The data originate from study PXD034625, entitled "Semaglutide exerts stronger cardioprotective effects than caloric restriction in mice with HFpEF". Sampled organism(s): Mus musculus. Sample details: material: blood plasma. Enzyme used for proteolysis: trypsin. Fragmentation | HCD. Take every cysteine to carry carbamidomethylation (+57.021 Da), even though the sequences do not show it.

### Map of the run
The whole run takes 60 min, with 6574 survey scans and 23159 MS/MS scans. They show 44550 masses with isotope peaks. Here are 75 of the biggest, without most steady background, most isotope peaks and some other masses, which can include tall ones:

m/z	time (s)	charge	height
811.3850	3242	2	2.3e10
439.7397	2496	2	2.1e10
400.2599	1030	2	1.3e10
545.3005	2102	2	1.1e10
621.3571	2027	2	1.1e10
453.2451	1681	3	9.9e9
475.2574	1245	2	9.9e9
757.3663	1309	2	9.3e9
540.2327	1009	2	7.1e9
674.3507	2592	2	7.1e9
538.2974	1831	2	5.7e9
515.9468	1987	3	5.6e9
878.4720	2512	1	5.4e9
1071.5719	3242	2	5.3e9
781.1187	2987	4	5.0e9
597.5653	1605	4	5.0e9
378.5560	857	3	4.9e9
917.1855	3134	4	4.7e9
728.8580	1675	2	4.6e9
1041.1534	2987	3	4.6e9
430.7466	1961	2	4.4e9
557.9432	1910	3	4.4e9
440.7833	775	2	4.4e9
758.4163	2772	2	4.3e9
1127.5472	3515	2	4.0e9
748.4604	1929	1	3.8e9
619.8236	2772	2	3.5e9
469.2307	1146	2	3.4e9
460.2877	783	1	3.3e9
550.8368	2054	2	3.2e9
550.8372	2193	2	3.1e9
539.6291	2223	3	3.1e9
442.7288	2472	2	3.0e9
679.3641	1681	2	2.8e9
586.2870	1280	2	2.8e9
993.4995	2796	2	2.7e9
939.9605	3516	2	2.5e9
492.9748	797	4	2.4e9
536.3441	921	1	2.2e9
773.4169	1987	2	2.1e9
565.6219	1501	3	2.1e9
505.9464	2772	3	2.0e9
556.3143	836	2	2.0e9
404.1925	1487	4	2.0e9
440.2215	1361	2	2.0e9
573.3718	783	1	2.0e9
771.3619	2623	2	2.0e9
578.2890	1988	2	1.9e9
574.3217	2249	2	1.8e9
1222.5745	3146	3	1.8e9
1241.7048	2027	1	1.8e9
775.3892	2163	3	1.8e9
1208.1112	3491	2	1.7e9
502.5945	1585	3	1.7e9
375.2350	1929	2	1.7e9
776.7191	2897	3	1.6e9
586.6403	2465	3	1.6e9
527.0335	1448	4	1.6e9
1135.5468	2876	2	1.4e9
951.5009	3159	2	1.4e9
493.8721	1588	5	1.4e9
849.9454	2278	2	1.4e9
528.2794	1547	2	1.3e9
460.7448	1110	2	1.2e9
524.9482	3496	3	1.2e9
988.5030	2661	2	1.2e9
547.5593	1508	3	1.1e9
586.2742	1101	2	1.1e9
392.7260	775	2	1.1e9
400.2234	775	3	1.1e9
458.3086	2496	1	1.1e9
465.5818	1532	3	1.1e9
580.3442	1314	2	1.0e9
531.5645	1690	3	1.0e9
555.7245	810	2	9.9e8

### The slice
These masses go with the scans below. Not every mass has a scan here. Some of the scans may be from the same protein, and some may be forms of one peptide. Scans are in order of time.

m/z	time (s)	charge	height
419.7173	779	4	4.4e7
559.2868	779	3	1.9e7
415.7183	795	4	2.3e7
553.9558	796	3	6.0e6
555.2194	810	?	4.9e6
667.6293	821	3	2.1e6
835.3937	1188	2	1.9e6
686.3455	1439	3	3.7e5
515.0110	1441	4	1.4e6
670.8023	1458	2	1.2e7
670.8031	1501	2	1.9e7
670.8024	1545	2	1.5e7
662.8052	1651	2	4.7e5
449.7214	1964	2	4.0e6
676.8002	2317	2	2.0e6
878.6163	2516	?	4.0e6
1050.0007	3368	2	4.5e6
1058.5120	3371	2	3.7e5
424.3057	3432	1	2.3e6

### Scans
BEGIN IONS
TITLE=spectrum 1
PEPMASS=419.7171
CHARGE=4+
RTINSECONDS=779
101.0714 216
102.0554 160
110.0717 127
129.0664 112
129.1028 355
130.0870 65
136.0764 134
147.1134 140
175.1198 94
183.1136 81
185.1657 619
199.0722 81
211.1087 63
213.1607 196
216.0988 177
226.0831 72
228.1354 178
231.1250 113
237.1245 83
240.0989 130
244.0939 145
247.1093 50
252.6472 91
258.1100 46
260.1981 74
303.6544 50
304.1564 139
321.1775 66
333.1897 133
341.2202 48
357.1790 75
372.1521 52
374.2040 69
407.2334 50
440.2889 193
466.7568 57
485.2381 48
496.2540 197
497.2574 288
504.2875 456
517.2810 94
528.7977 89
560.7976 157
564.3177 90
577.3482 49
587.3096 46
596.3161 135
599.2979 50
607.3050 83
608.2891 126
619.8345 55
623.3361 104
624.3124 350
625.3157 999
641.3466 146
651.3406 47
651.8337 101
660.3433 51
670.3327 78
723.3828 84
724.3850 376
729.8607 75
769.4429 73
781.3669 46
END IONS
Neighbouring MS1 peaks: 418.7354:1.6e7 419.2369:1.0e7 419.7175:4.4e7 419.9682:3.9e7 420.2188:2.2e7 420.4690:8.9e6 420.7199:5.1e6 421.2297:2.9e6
Identified fragments: 101.0714 immonium Q, 102.0554 immonium E, 110.0717 immonium H, 129.1028 y1-18, 130.0870 y1-17, 136.0764 immonium Y, 147.1134 y1, 211.1087 b2-17, 228.1354 b2, 252.6472 y4(2+), 260.1981 y2, 321.1775 y5(2+), 357.1790 b3, 372.1521 internal-NEQ, 374.2040 y9(3+), 407.2334 y3, 440.2889 y4-64, 466.7568 y7(2+), 485.2381 b4, 504.2875 y4, 517.2810 y8(2+), 528.7977 y9-64(2+), 560.7976 y9(2+), 564.3177 y10-64(2+), 577.3482 y5-64, 587.3096 y10-18(2+), 596.3161 y10(2+), 641.3466 y5, 651.3406 y11-18(2+), 651.8337 y11-17(2+), 660.3433 y11(2+), 769.4429 y6
Shortlist:
* INEQASTYKHPM(ox)IK (confidence 99%)
Source protein: Expressed sequence AI182371 (AI182371, A2AS37)

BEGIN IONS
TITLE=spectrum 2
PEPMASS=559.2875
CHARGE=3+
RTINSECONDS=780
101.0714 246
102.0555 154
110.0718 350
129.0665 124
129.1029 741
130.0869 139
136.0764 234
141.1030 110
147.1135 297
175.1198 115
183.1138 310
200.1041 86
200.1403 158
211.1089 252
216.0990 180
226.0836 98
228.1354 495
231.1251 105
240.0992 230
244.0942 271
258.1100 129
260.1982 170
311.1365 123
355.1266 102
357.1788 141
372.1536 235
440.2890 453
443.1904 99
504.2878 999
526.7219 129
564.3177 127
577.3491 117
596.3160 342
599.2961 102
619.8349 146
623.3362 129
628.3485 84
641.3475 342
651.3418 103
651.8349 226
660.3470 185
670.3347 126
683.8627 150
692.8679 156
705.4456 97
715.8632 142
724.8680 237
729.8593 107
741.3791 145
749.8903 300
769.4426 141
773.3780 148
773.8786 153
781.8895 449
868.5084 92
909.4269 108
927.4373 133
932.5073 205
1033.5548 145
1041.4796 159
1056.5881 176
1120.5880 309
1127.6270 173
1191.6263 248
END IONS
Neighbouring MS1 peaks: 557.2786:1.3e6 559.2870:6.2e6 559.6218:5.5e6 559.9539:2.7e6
Same neutral mass as scan 1, in a different charge state and at about the same time. Recurring here: scan 1's b3, y1, y2, y4, y5, y6, y10(2+) and y11(2+).
Identified fragments: 101.0714 immonium Q, 102.0555 immonium E, 110.0718 immonium H, 129.1029 y1-18, 130.0869 y1-17, 136.0764 immonium Y, 147.1135 y1, 200.1041 internal-QA, 200.1403 a2, 211.1089 b2-17, 216.0990 internal-NE-28, 226.0836 internal-NE-18, 228.1354 b2, 240.0992 internal-EQ-18, 244.0942 internal-NE, 258.1100 internal-EQ, 260.1982 y2, 357.1788 b3, 372.1536 internal-NEQ, 440.2890 y4-64, 443.1904 internal-NEQA, 504.2878 y4, 564.3177 y10-64(2+), 577.3491 y5-64, 596.3160 y10(2+), 628.3485 y11-64(2+), 641.3475 y5, 651.3418 y11-18(2+), 651.8349 y11-17(2+), 660.3470 y11(2+), 692.8679 y12-64(2+), 705.4456 y6-64, 715.8632 y12-18(2+), 724.8680 y12(2+), 749.8903 y13-64(2+), 769.4426 y6, 773.3780 y13-17(2+), 773.8786 y13-17(2+) iso1, 781.8895 y13(2+), 868.5084 y7-64, 932.5073 y7, 1033.5548 y8, 1056.5881 y9-64, 1120.5880 y9, 1127.6270 y10-64, 1191.6263 y10
Shortlist:
* INEQASTYKHPM(ox)IK (confidence 99%)
Source protein: Expressed sequence AI182371 (AI182371, A2AS37)

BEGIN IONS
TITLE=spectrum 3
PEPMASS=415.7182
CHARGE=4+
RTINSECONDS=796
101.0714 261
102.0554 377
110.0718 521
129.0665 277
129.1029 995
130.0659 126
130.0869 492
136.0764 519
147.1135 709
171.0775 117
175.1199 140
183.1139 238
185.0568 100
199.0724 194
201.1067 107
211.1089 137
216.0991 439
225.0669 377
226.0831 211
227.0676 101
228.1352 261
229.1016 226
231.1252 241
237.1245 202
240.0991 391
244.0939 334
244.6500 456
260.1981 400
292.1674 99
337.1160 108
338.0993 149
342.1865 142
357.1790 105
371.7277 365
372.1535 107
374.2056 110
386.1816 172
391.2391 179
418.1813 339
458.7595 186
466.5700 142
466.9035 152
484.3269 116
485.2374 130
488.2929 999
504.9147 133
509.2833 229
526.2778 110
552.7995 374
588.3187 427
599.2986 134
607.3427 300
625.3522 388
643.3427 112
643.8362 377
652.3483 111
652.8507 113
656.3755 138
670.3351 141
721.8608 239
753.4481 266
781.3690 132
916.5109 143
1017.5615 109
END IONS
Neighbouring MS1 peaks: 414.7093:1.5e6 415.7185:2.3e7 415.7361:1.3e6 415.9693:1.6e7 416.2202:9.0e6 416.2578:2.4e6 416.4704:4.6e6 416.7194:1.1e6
Compared with scan 1, this peptide measures about 16.00 Da lighter. The peaks in common include scan 1's b2, b3, b4, y1 and y2. Shifted by that mass, divided by the ion's charge: that scan's y3 to 391.2391, y4 to 488.2929, y4(2+) to 244.6500, y5 to 625.3522, y6 to 753.4481.
Identified fragments: 101.0714 immonium Q, 102.0554 immonium E, 110.0718 immonium H, 129.1029 y1-18, 130.0869 y1-17, 136.0764 immonium Y, 147.1135 y1, 201.1067 internal-PM-28, 211.1089 b2-17, 216.0991 internal-NE-28, 226.0831 internal-NE-18, 228.1352 b2, 229.1016 internal-PM, 244.0939 internal-NE, 244.6500 y4(2+), 260.1981 y2, 292.1674 internal-YK, 342.1865 internal-PMI, 357.1790 b3, 372.1535 internal-NEQ, 391.2391 y3, 458.7595 y7(2+), 485.2374 b4, 488.2929 y4, 509.2833 y8(2+), 526.2778 internal-YKHP, 552.7995 y9(2+), 588.3187 y10(2+), 625.3522 y5, 643.3427 y11-18(2+), 643.8362 y11-17(2+), 652.3483 y11(2+), 652.8507 y11(2+) iso1, 753.4481 y6, 916.5109 y7, 1017.5615 y8
Shortlist:
* INEQASTYKHPMIK (confidence 99%)
Source protein: Expressed sequence AI182371 (AI182371, A2AS37)

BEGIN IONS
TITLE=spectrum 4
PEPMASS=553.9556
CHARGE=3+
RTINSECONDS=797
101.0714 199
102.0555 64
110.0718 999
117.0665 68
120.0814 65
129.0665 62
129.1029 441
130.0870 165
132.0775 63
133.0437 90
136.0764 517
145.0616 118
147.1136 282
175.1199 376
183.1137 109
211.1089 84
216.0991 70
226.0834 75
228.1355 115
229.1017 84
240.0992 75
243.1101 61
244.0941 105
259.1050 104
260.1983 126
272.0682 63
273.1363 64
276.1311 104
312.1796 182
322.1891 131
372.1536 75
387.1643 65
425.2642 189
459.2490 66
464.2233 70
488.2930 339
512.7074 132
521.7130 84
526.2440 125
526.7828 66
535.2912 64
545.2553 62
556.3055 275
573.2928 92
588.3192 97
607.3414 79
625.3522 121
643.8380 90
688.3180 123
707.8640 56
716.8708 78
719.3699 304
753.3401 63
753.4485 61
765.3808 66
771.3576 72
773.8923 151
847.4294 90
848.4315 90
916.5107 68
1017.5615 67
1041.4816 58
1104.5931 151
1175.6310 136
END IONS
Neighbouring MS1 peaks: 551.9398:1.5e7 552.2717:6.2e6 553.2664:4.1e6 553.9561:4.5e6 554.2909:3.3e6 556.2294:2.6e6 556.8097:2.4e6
Same neutral mass as scan 3, in a different charge state and at about the same time. The peaks in common include that scan's y1, y2, y4, y5, y6, y7, y8 and y10(2+).
Identified fragments: 101.0714 immonium Q, 102.0555 immonium E, 110.0718 immonium H, 129.1029 y1-18, 130.0870 y1-17, 136.0764 immonium Y, 147.1136 y1, 211.1089 b2-17, 216.0991 internal-NE-28, 226.0834 internal-NE-18, 228.1355 b2, 229.1017 internal-PM, 244.0941 internal-NE, 260.1983 y2, 372.1536 internal-NEQ, 488.2930 y4, 588.3192 y10(2+), 625.3522 y5, 643.8380 y11-17(2+), 707.8640 y12-18(2+), 716.8708 y12(2+), 753.4485 y6, 765.3808 y13-17(2+), 773.8923 y13(2+), 916.5107 y7, 1017.5615 y8, 1104.5931 y9, 1175.6310 y10
Shortlist:
* INEQASTYKHPMIK (confidence 99%)
Source protein: Expressed sequence AI182371 (AI182371, A2AS37)

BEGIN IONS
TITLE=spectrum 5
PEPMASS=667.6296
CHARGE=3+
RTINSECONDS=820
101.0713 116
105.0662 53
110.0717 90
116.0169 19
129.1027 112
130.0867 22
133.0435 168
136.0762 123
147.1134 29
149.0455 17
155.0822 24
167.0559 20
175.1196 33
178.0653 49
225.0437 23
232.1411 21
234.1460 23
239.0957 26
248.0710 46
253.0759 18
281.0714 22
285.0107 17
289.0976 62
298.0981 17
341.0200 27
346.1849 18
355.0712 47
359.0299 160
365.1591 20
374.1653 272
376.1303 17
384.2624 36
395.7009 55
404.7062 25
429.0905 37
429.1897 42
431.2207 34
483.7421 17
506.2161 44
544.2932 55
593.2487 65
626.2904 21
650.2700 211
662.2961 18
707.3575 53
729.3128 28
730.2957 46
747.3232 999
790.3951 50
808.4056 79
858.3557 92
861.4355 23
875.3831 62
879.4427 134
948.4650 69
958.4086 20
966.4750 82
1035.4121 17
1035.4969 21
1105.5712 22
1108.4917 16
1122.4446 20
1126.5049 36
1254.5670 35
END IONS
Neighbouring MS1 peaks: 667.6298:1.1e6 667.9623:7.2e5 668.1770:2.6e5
Identified fragments: 101.0713 immonium Q, 133.0435 immonium C(cam), 136.0762 immonium Y, 155.0822 internal-PG, 175.1196 y1, 232.1411 y2, 248.0710 internal-SC, 289.0976 internal-CQ, 346.1849 y3, 365.1591 y7-18(2+), 374.1653 y7(2+), 376.1303 internal-SCQ, 384.2624 b4, 395.7009 b7-18(2+), 404.7062 b7(2+), 429.1897 y8-18(2+), 431.2207 b8-18(2+), 483.7421 b9(2+), 506.2161 y4, 544.2932 b5, 593.2487 y5, 650.2700 y6, 707.3575 b6, 730.2957 y7-17, 747.3232 y7, 790.3951 b7-18, 808.4056 b7, 858.3557 y8-17, 861.4355 b8-18, 875.3831 y8, 879.4427 b8, 948.4650 b9-18, 966.4750 b9, 1035.4121 y9, 1108.4917 b10-18, 1122.4446 y10, 1126.5049 b10, 1254.5670 b11
Shortlist:
* KAALCYTASCQPGSCNGR (confidence 99%)
Source protein: L-selectin (Sell, P18337)

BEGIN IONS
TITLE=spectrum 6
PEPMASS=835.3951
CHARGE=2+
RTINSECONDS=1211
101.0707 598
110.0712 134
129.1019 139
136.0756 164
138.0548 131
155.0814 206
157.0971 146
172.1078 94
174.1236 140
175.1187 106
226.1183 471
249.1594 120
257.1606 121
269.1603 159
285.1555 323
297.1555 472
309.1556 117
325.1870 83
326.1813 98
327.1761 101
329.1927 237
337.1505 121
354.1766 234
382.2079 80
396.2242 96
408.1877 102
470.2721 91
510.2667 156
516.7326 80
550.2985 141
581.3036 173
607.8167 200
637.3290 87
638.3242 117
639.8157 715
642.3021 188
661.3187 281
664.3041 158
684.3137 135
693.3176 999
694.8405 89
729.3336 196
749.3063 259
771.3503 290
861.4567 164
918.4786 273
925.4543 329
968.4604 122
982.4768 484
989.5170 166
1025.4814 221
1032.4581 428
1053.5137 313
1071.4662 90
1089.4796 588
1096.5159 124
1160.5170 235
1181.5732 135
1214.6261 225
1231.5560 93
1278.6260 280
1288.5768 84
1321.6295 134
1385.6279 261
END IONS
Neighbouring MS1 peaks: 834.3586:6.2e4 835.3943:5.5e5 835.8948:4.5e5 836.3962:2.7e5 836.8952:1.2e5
Identified fragments: -
Shortlist: no confident match

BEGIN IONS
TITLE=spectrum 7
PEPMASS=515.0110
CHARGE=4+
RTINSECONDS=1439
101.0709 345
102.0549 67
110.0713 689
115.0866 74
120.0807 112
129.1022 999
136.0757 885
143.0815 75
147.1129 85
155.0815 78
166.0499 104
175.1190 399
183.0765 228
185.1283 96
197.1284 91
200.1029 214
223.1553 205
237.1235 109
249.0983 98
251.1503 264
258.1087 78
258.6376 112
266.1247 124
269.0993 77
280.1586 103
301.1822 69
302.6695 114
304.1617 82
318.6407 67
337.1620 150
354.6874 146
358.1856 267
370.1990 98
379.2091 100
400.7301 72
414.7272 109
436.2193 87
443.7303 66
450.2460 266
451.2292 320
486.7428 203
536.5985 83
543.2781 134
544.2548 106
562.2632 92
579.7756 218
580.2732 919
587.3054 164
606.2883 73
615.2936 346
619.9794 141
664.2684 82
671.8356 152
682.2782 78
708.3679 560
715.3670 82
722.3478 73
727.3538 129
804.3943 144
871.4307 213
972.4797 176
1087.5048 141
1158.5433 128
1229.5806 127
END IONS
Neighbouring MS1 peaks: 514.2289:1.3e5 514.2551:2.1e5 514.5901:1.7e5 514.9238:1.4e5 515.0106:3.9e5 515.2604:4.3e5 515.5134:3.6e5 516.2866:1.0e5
Identified fragments: 101.0709 immonium Q, 102.0549 immonium E, 110.0713 immonium H, 115.0866 internal-AA-28, 120.0807 immonium F, 136.0757 immonium Y, 143.0815 internal-AA, 175.1190 y1, 183.0765 b2-17, 185.1283 internal-LA, 200.1029 b2, 223.1553 internal-HL-28, 251.1503 internal-HL, 258.1087 internal-AAD, 266.1247 internal-QH, 304.1617 y2, 337.1620 b3, 354.6874 y5(2+), 358.1856 b6(2+), 379.2091 internal-QHL, 414.7272 b7(2+), 436.2193 y6(2+), 450.2460 b4, 451.2292 y3, 486.7428 y7(2+), 536.5985 y13(3+), 543.2781 b10(2+), 544.2548 y8(2+), 562.2632 y4-18, 579.7756 y9(2+), 580.2732 y4, 587.3054 b5, 606.2883 y10-18(2+), 615.2936 y10(2+), 619.9794 y15(3+), 671.8356 y11(2+), 708.3679 y5, 715.3670 b6, 727.3538 y12-17(2+), 804.3943 y13(2+), 871.4307 y6, 972.4797 y7, 1087.5048 y8, 1158.5433 y9, 1229.5806 y10
Shortlist:
* AQHLHQLAADTYKEFER (confidence 99%)
Source protein: Somatotropin (Gh1, P06880)

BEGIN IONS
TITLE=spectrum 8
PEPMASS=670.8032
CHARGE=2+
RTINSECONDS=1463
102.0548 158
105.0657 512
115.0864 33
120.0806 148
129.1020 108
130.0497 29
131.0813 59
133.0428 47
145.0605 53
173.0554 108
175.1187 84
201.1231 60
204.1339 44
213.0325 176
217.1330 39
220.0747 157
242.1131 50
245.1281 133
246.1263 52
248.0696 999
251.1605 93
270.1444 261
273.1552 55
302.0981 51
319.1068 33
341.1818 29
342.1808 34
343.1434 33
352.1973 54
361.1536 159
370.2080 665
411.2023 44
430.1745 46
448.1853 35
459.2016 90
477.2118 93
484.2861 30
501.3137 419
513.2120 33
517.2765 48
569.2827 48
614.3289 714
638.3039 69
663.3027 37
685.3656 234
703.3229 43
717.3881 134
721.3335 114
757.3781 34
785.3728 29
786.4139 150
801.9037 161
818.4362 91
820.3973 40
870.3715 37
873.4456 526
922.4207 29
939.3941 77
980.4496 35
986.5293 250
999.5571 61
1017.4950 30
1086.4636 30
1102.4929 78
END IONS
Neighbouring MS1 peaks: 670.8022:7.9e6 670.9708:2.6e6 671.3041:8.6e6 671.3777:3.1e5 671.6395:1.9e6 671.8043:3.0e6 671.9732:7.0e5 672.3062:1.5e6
Identified fragments: 120.0806 immonium F, 129.1020 y1-18, 133.0428 immonium C(cam), 204.1339 y2, 220.0747 a2, 248.0696 b2, 270.1444 internal-TAP, 343.1434 b3-18, 361.1536 b3, 430.1745 b4-18, 448.1853 b4, 459.2016 y4-18, 477.2118 y4, 721.3335 y6, 980.4496 y9
Shortlist:
* SCISTAPFP(ox)CGK (confidence 55%)
Source protein: Coagulation factor X (F10, O88947), if the peptide is right

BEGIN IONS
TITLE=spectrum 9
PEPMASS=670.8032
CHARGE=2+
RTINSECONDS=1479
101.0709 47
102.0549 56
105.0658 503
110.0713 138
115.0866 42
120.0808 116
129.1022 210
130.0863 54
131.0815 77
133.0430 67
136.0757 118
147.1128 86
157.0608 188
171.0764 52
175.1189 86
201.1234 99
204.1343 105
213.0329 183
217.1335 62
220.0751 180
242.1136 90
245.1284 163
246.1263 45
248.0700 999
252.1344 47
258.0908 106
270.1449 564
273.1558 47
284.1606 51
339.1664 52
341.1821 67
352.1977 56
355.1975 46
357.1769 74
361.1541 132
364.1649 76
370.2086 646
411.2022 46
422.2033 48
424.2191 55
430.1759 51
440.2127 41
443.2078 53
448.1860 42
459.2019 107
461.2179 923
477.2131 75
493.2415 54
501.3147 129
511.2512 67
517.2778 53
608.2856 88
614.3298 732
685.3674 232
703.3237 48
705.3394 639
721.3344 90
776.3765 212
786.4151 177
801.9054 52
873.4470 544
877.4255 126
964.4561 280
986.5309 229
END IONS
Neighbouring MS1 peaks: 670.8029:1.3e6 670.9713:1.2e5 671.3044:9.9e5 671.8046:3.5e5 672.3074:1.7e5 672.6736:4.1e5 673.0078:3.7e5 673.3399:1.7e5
Identified fragments: -
Shortlist: unassigned

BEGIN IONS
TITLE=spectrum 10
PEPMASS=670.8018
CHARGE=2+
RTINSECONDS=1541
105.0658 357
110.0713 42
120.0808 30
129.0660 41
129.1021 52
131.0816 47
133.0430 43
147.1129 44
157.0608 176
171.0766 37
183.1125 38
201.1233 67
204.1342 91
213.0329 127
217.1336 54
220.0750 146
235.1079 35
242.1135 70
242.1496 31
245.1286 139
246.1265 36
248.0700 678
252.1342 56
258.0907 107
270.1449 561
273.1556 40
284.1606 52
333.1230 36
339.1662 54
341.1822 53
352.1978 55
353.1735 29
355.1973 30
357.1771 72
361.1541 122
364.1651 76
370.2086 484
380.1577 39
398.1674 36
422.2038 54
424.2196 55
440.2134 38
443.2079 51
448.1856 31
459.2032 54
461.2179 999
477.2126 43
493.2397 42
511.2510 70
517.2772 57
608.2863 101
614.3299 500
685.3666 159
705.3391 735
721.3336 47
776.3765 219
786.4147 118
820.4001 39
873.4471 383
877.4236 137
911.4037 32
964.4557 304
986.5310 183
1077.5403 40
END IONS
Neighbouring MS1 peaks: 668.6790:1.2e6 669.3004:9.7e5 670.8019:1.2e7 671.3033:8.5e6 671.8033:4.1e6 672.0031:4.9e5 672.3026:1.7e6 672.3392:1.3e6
Identified fragments: -
Shortlist: not identified

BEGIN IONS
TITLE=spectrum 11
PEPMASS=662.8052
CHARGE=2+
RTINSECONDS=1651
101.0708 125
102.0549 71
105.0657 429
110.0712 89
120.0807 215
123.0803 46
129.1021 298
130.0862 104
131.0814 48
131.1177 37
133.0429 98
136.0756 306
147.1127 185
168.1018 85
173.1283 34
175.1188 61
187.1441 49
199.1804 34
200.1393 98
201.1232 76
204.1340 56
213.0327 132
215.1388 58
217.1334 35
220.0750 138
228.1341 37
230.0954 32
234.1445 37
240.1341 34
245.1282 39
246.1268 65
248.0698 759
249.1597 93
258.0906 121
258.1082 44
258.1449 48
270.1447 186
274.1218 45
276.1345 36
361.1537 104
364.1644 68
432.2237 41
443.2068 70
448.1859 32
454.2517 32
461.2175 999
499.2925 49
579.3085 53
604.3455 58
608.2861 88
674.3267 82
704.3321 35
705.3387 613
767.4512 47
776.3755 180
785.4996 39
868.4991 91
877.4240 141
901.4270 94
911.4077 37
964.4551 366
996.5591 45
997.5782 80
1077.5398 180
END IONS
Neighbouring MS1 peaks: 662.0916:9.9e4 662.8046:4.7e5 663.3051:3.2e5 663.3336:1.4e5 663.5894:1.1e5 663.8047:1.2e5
Identified fragments: 120.0807 immonium F, 129.1021 y1-18, 130.0862 y1-17, 133.0429 immonium C(cam), 147.1127 y1, 173.1283 internal-IS-28, 201.1232 internal-IS, 204.1340 y2, 217.1334 internal-PF-28, 220.0750 a2, 230.0954 internal-PC-28, 245.1282 internal-PF, 246.1268 internal-CI-28, 248.0698 b2, 258.0906 internal-PC, 270.1447 internal-TAP, 274.1218 internal-CI, 361.1537 b3, 364.1644 y3, 443.2068 y4-18, 448.1859 b4, 461.2175 y4, 608.2861 y5, 705.3387 y6, 776.3755 y7, 877.4240 y8, 964.4551 y9, 1077.5398 y10
Shortlist:
* SCISTAPFPCGK (confidence 99%)
Source protein: Coagulation factor X (F10, O88947)

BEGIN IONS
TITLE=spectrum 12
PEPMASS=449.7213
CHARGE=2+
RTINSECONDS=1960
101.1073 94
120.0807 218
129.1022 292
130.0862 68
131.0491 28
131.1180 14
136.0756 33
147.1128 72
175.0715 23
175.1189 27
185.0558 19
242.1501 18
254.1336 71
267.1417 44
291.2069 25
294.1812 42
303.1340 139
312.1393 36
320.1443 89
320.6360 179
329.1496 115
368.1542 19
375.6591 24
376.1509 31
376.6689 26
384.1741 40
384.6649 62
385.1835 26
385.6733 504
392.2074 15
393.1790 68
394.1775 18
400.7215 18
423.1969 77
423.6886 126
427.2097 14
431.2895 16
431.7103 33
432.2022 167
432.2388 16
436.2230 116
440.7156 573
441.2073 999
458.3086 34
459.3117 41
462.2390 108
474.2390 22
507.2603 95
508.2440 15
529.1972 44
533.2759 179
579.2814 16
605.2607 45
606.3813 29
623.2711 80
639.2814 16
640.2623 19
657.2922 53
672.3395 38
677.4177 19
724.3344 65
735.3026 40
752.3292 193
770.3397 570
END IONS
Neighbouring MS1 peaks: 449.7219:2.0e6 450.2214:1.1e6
Identified fragments: -
Shortlist: none found

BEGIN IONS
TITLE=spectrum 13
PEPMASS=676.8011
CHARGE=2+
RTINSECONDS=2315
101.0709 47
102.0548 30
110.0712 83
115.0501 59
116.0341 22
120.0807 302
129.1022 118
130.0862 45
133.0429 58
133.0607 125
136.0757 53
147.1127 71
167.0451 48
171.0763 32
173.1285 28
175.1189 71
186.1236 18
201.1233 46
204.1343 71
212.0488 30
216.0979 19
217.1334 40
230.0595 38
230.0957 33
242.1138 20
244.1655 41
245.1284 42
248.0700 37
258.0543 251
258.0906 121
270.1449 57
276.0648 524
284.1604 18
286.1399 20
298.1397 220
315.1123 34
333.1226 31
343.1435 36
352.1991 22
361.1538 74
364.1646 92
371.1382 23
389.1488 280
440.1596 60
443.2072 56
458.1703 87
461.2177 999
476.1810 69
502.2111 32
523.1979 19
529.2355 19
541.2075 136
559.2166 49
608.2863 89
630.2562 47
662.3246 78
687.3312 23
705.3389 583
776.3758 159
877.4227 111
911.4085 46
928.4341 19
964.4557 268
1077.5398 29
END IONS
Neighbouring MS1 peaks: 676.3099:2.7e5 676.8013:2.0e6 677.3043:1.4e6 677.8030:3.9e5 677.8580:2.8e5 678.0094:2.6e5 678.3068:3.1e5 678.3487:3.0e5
Compared with scan 11, the neutral mass is about 27.99 Da heavier. Recurring here: scan 11's y3, y4, y5, y6, y7, y8, y9 and y10. Shifted by that mass: that scan's b2 to 276.0648, b3 to 389.1488, b4 to 476.1810.
Identified fragments: 116.0341 b1, 120.0807 immonium F, 129.1022 y1-18, 130.0862 y1-17, 133.0429 immonium C(cam), 147.1127 y1, 173.1285 internal-IS-28, 186.1236 y2-18, 201.1233 internal-IS, 204.1343 y2, 217.1334 internal-PF-28, 230.0957 internal-PC-28, 245.1284 internal-PF, 248.0700 a2, 258.0543 b2-18, 258.0906 internal-PC, 270.1449 internal-TAP, 276.0648 b2, 315.1123 internal-PCG, 361.1538 a3, 364.1646 y3, 371.1382 b3-18, 389.1488 b3, 443.2072 y4-18, 458.1703 b4-18, 461.2177 y4, 476.1810 b4, 502.2111 internal-PFPC, 559.2166 b5-18, 608.2863 y5, 630.2562 b6-18, 705.3389 y6, 776.3758 y7, 877.4227 y8, 964.4557 y9, 1077.5398 y10
Shortlist:
* (fo)-SCISTAPFPCGK (confidence 85%)
Source protein: Coagulation factor X (F10, O88947)

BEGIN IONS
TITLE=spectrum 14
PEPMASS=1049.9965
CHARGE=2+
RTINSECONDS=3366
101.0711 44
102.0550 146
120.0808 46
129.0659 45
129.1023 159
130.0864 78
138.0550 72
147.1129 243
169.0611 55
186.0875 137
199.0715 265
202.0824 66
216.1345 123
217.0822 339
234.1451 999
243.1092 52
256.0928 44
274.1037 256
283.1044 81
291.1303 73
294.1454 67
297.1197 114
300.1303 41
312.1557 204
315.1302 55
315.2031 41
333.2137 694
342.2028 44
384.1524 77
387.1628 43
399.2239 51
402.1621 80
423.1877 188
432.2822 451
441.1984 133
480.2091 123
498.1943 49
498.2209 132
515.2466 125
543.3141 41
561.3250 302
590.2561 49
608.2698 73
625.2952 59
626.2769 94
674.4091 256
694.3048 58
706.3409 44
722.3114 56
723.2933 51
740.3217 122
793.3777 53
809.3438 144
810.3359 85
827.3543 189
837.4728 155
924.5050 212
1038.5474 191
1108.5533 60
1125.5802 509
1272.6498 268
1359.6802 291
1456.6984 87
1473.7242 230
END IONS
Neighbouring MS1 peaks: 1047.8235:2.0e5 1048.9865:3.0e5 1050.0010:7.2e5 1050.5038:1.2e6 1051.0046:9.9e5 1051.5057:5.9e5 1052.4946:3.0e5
Identified fragments: 101.0711 immonium Q, 102.0550 immonium E, 120.0808 immonium F, 129.1023 y1-18, 130.0864 y1-17, 147.1129 y1, 186.0875 internal-GQ, 199.0715 internal-SE-18, 202.0824 internal-NS, 216.1345 y2-18, 217.0822 internal-SE, 234.1451 y2, 243.1092 internal-QN, 256.0928 internal-SEG-18, 274.1037 internal-SEG, 294.1454 b3-18, 297.1197 internal-EGQ-18, 300.1303 internal-GQN, 312.1557 b3, 315.1302 internal-EGQ, 315.2031 y3-18, 333.2137 y3, 342.2028 internal-LEV, 387.1628 internal-GQNS, 402.1621 internal-SEGQ, 423.1877 b4-18, 432.2822 y4, 441.1984 b4, 480.2091 b5-18, 498.2209 b5, 543.3141 y5-18, 561.3250 y5, 608.2698 b6-18, 626.2769 b6, 674.4091 y6, 722.3114 b7-18, 723.2933 b7-17, 740.3217 b7, 809.3438 b8-18, 827.3543 b8, 837.4728 y7, 924.5050 y8, 1038.5474 y9, 1108.5533 y10-17, 1125.5802 y10, 1272.6498 y11, 1359.6802 y12, 1456.6984 y13-17, 1473.7242 y13
Shortlist:
* (pyro)-QLSEGQNSFSNSYLEVVSK (confidence 99%)
Source protein: Expressed sequence AI182371 (AI182371, A2AS37)

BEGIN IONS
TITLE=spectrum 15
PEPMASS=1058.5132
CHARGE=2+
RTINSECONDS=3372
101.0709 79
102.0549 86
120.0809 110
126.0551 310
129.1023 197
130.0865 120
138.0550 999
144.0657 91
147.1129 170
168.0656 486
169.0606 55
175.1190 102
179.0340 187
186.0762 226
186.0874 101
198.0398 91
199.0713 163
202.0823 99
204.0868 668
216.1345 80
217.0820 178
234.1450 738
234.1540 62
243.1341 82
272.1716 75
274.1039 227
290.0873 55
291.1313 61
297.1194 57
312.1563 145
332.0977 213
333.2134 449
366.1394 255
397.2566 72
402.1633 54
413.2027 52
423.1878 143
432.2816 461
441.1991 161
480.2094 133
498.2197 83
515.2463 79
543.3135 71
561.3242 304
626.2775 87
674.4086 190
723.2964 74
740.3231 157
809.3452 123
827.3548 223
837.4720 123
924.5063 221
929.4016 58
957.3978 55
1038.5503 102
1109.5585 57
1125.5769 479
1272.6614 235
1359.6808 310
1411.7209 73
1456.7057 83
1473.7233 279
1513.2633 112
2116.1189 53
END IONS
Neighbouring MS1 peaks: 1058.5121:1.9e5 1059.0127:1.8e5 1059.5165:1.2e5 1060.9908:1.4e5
Against scan 14, the neutral mass is about 17.03 Da heavier. Shared peaks include that scan's y5, y6, y7, y8, y9, y10, y12 and y13. Shifted by that mass: that scan's b5 to 515.2463.
Identified fragments: 101.0709 a1, 102.0549 immonium E, 120.0809 immonium F, 129.1023 y1-18, 130.0865 y1-17, 147.1129 y1, 186.0874 internal-GQ, 199.0713 internal-SE-18, 202.0823 internal-NS, 216.1345 y2-18, 217.0820 internal-SE, 234.1450 y2, 243.1341 internal-LE, 274.1039 internal-SEG, 312.1563 b3-17, 333.2134 y3, 402.1633 internal-SEGQ, 432.2816 y4, 441.1991 b4-17, 498.2197 b5-17, 515.2463 b5, 543.3135 y5-18, 561.3242 y5, 626.2775 b6-17, 674.4086 y6, 740.3231 b7-17, 827.3548 b8-17, 837.4720 y7, 924.5063 y8, 1038.5503 y9, 1125.5769 y10, 1359.6808 y12, 1456.7057 y13-17, 1473.7233 y13
Shortlist:
* QLSEGQNSFSNSYLEVVSK (confidence 99%)
Source protein: Expressed sequence AI182371 (AI182371, A2AS37)

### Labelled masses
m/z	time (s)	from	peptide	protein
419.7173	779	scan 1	INEQASTYKHPM(ox)IK	Expressed sequence AI182371 (A2AS37)
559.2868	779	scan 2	INEQASTYKHPM(ox)IK	Expressed sequence AI182371 (A2AS37)
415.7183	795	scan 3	INEQASTYKHPMIK	Expressed sequence AI182371 (A2AS37)
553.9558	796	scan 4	INEQASTYKHPMIK	Expressed sequence AI182371 (A2AS37)
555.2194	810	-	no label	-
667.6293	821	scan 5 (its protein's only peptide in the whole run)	KAALCYTASCQPGSCNGR	Sell (rests on one peptide)
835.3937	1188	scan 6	no label	-
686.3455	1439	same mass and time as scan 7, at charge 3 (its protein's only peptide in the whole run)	AQHLHQLAADTYKEFER	Gh1 (rests on one peptide)
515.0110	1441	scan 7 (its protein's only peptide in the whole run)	AQHLHQLAADTYKEFER	Gh1 (rests on one peptide)
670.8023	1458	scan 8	SCISTAPFP(ox)CGK (uncertain)	F10, if the peptide is right
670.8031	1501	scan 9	no label	-
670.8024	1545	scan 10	no label	-
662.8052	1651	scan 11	SCISTAPFPCGK	F10
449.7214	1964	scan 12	no label	-
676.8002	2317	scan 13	(fo)-SCISTAPFPCGK	F10
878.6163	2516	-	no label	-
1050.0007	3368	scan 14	(pyro)-QLSEGQNSFSNSYLEVVSK	Expressed sequence AI182371 (A2AS37)
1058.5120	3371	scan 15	QLSEGQNSFSNSYLEVVSK	Expressed sequence AI182371 (A2AS37)
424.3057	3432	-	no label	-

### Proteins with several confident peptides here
- Scans 1, 2, 3, 4, 14 and 15: 2 peptides of Expressed sequence AI182371 (AI182371, A2AS37). These scans cover residues 99-117 and 269-282 of its 356 residues.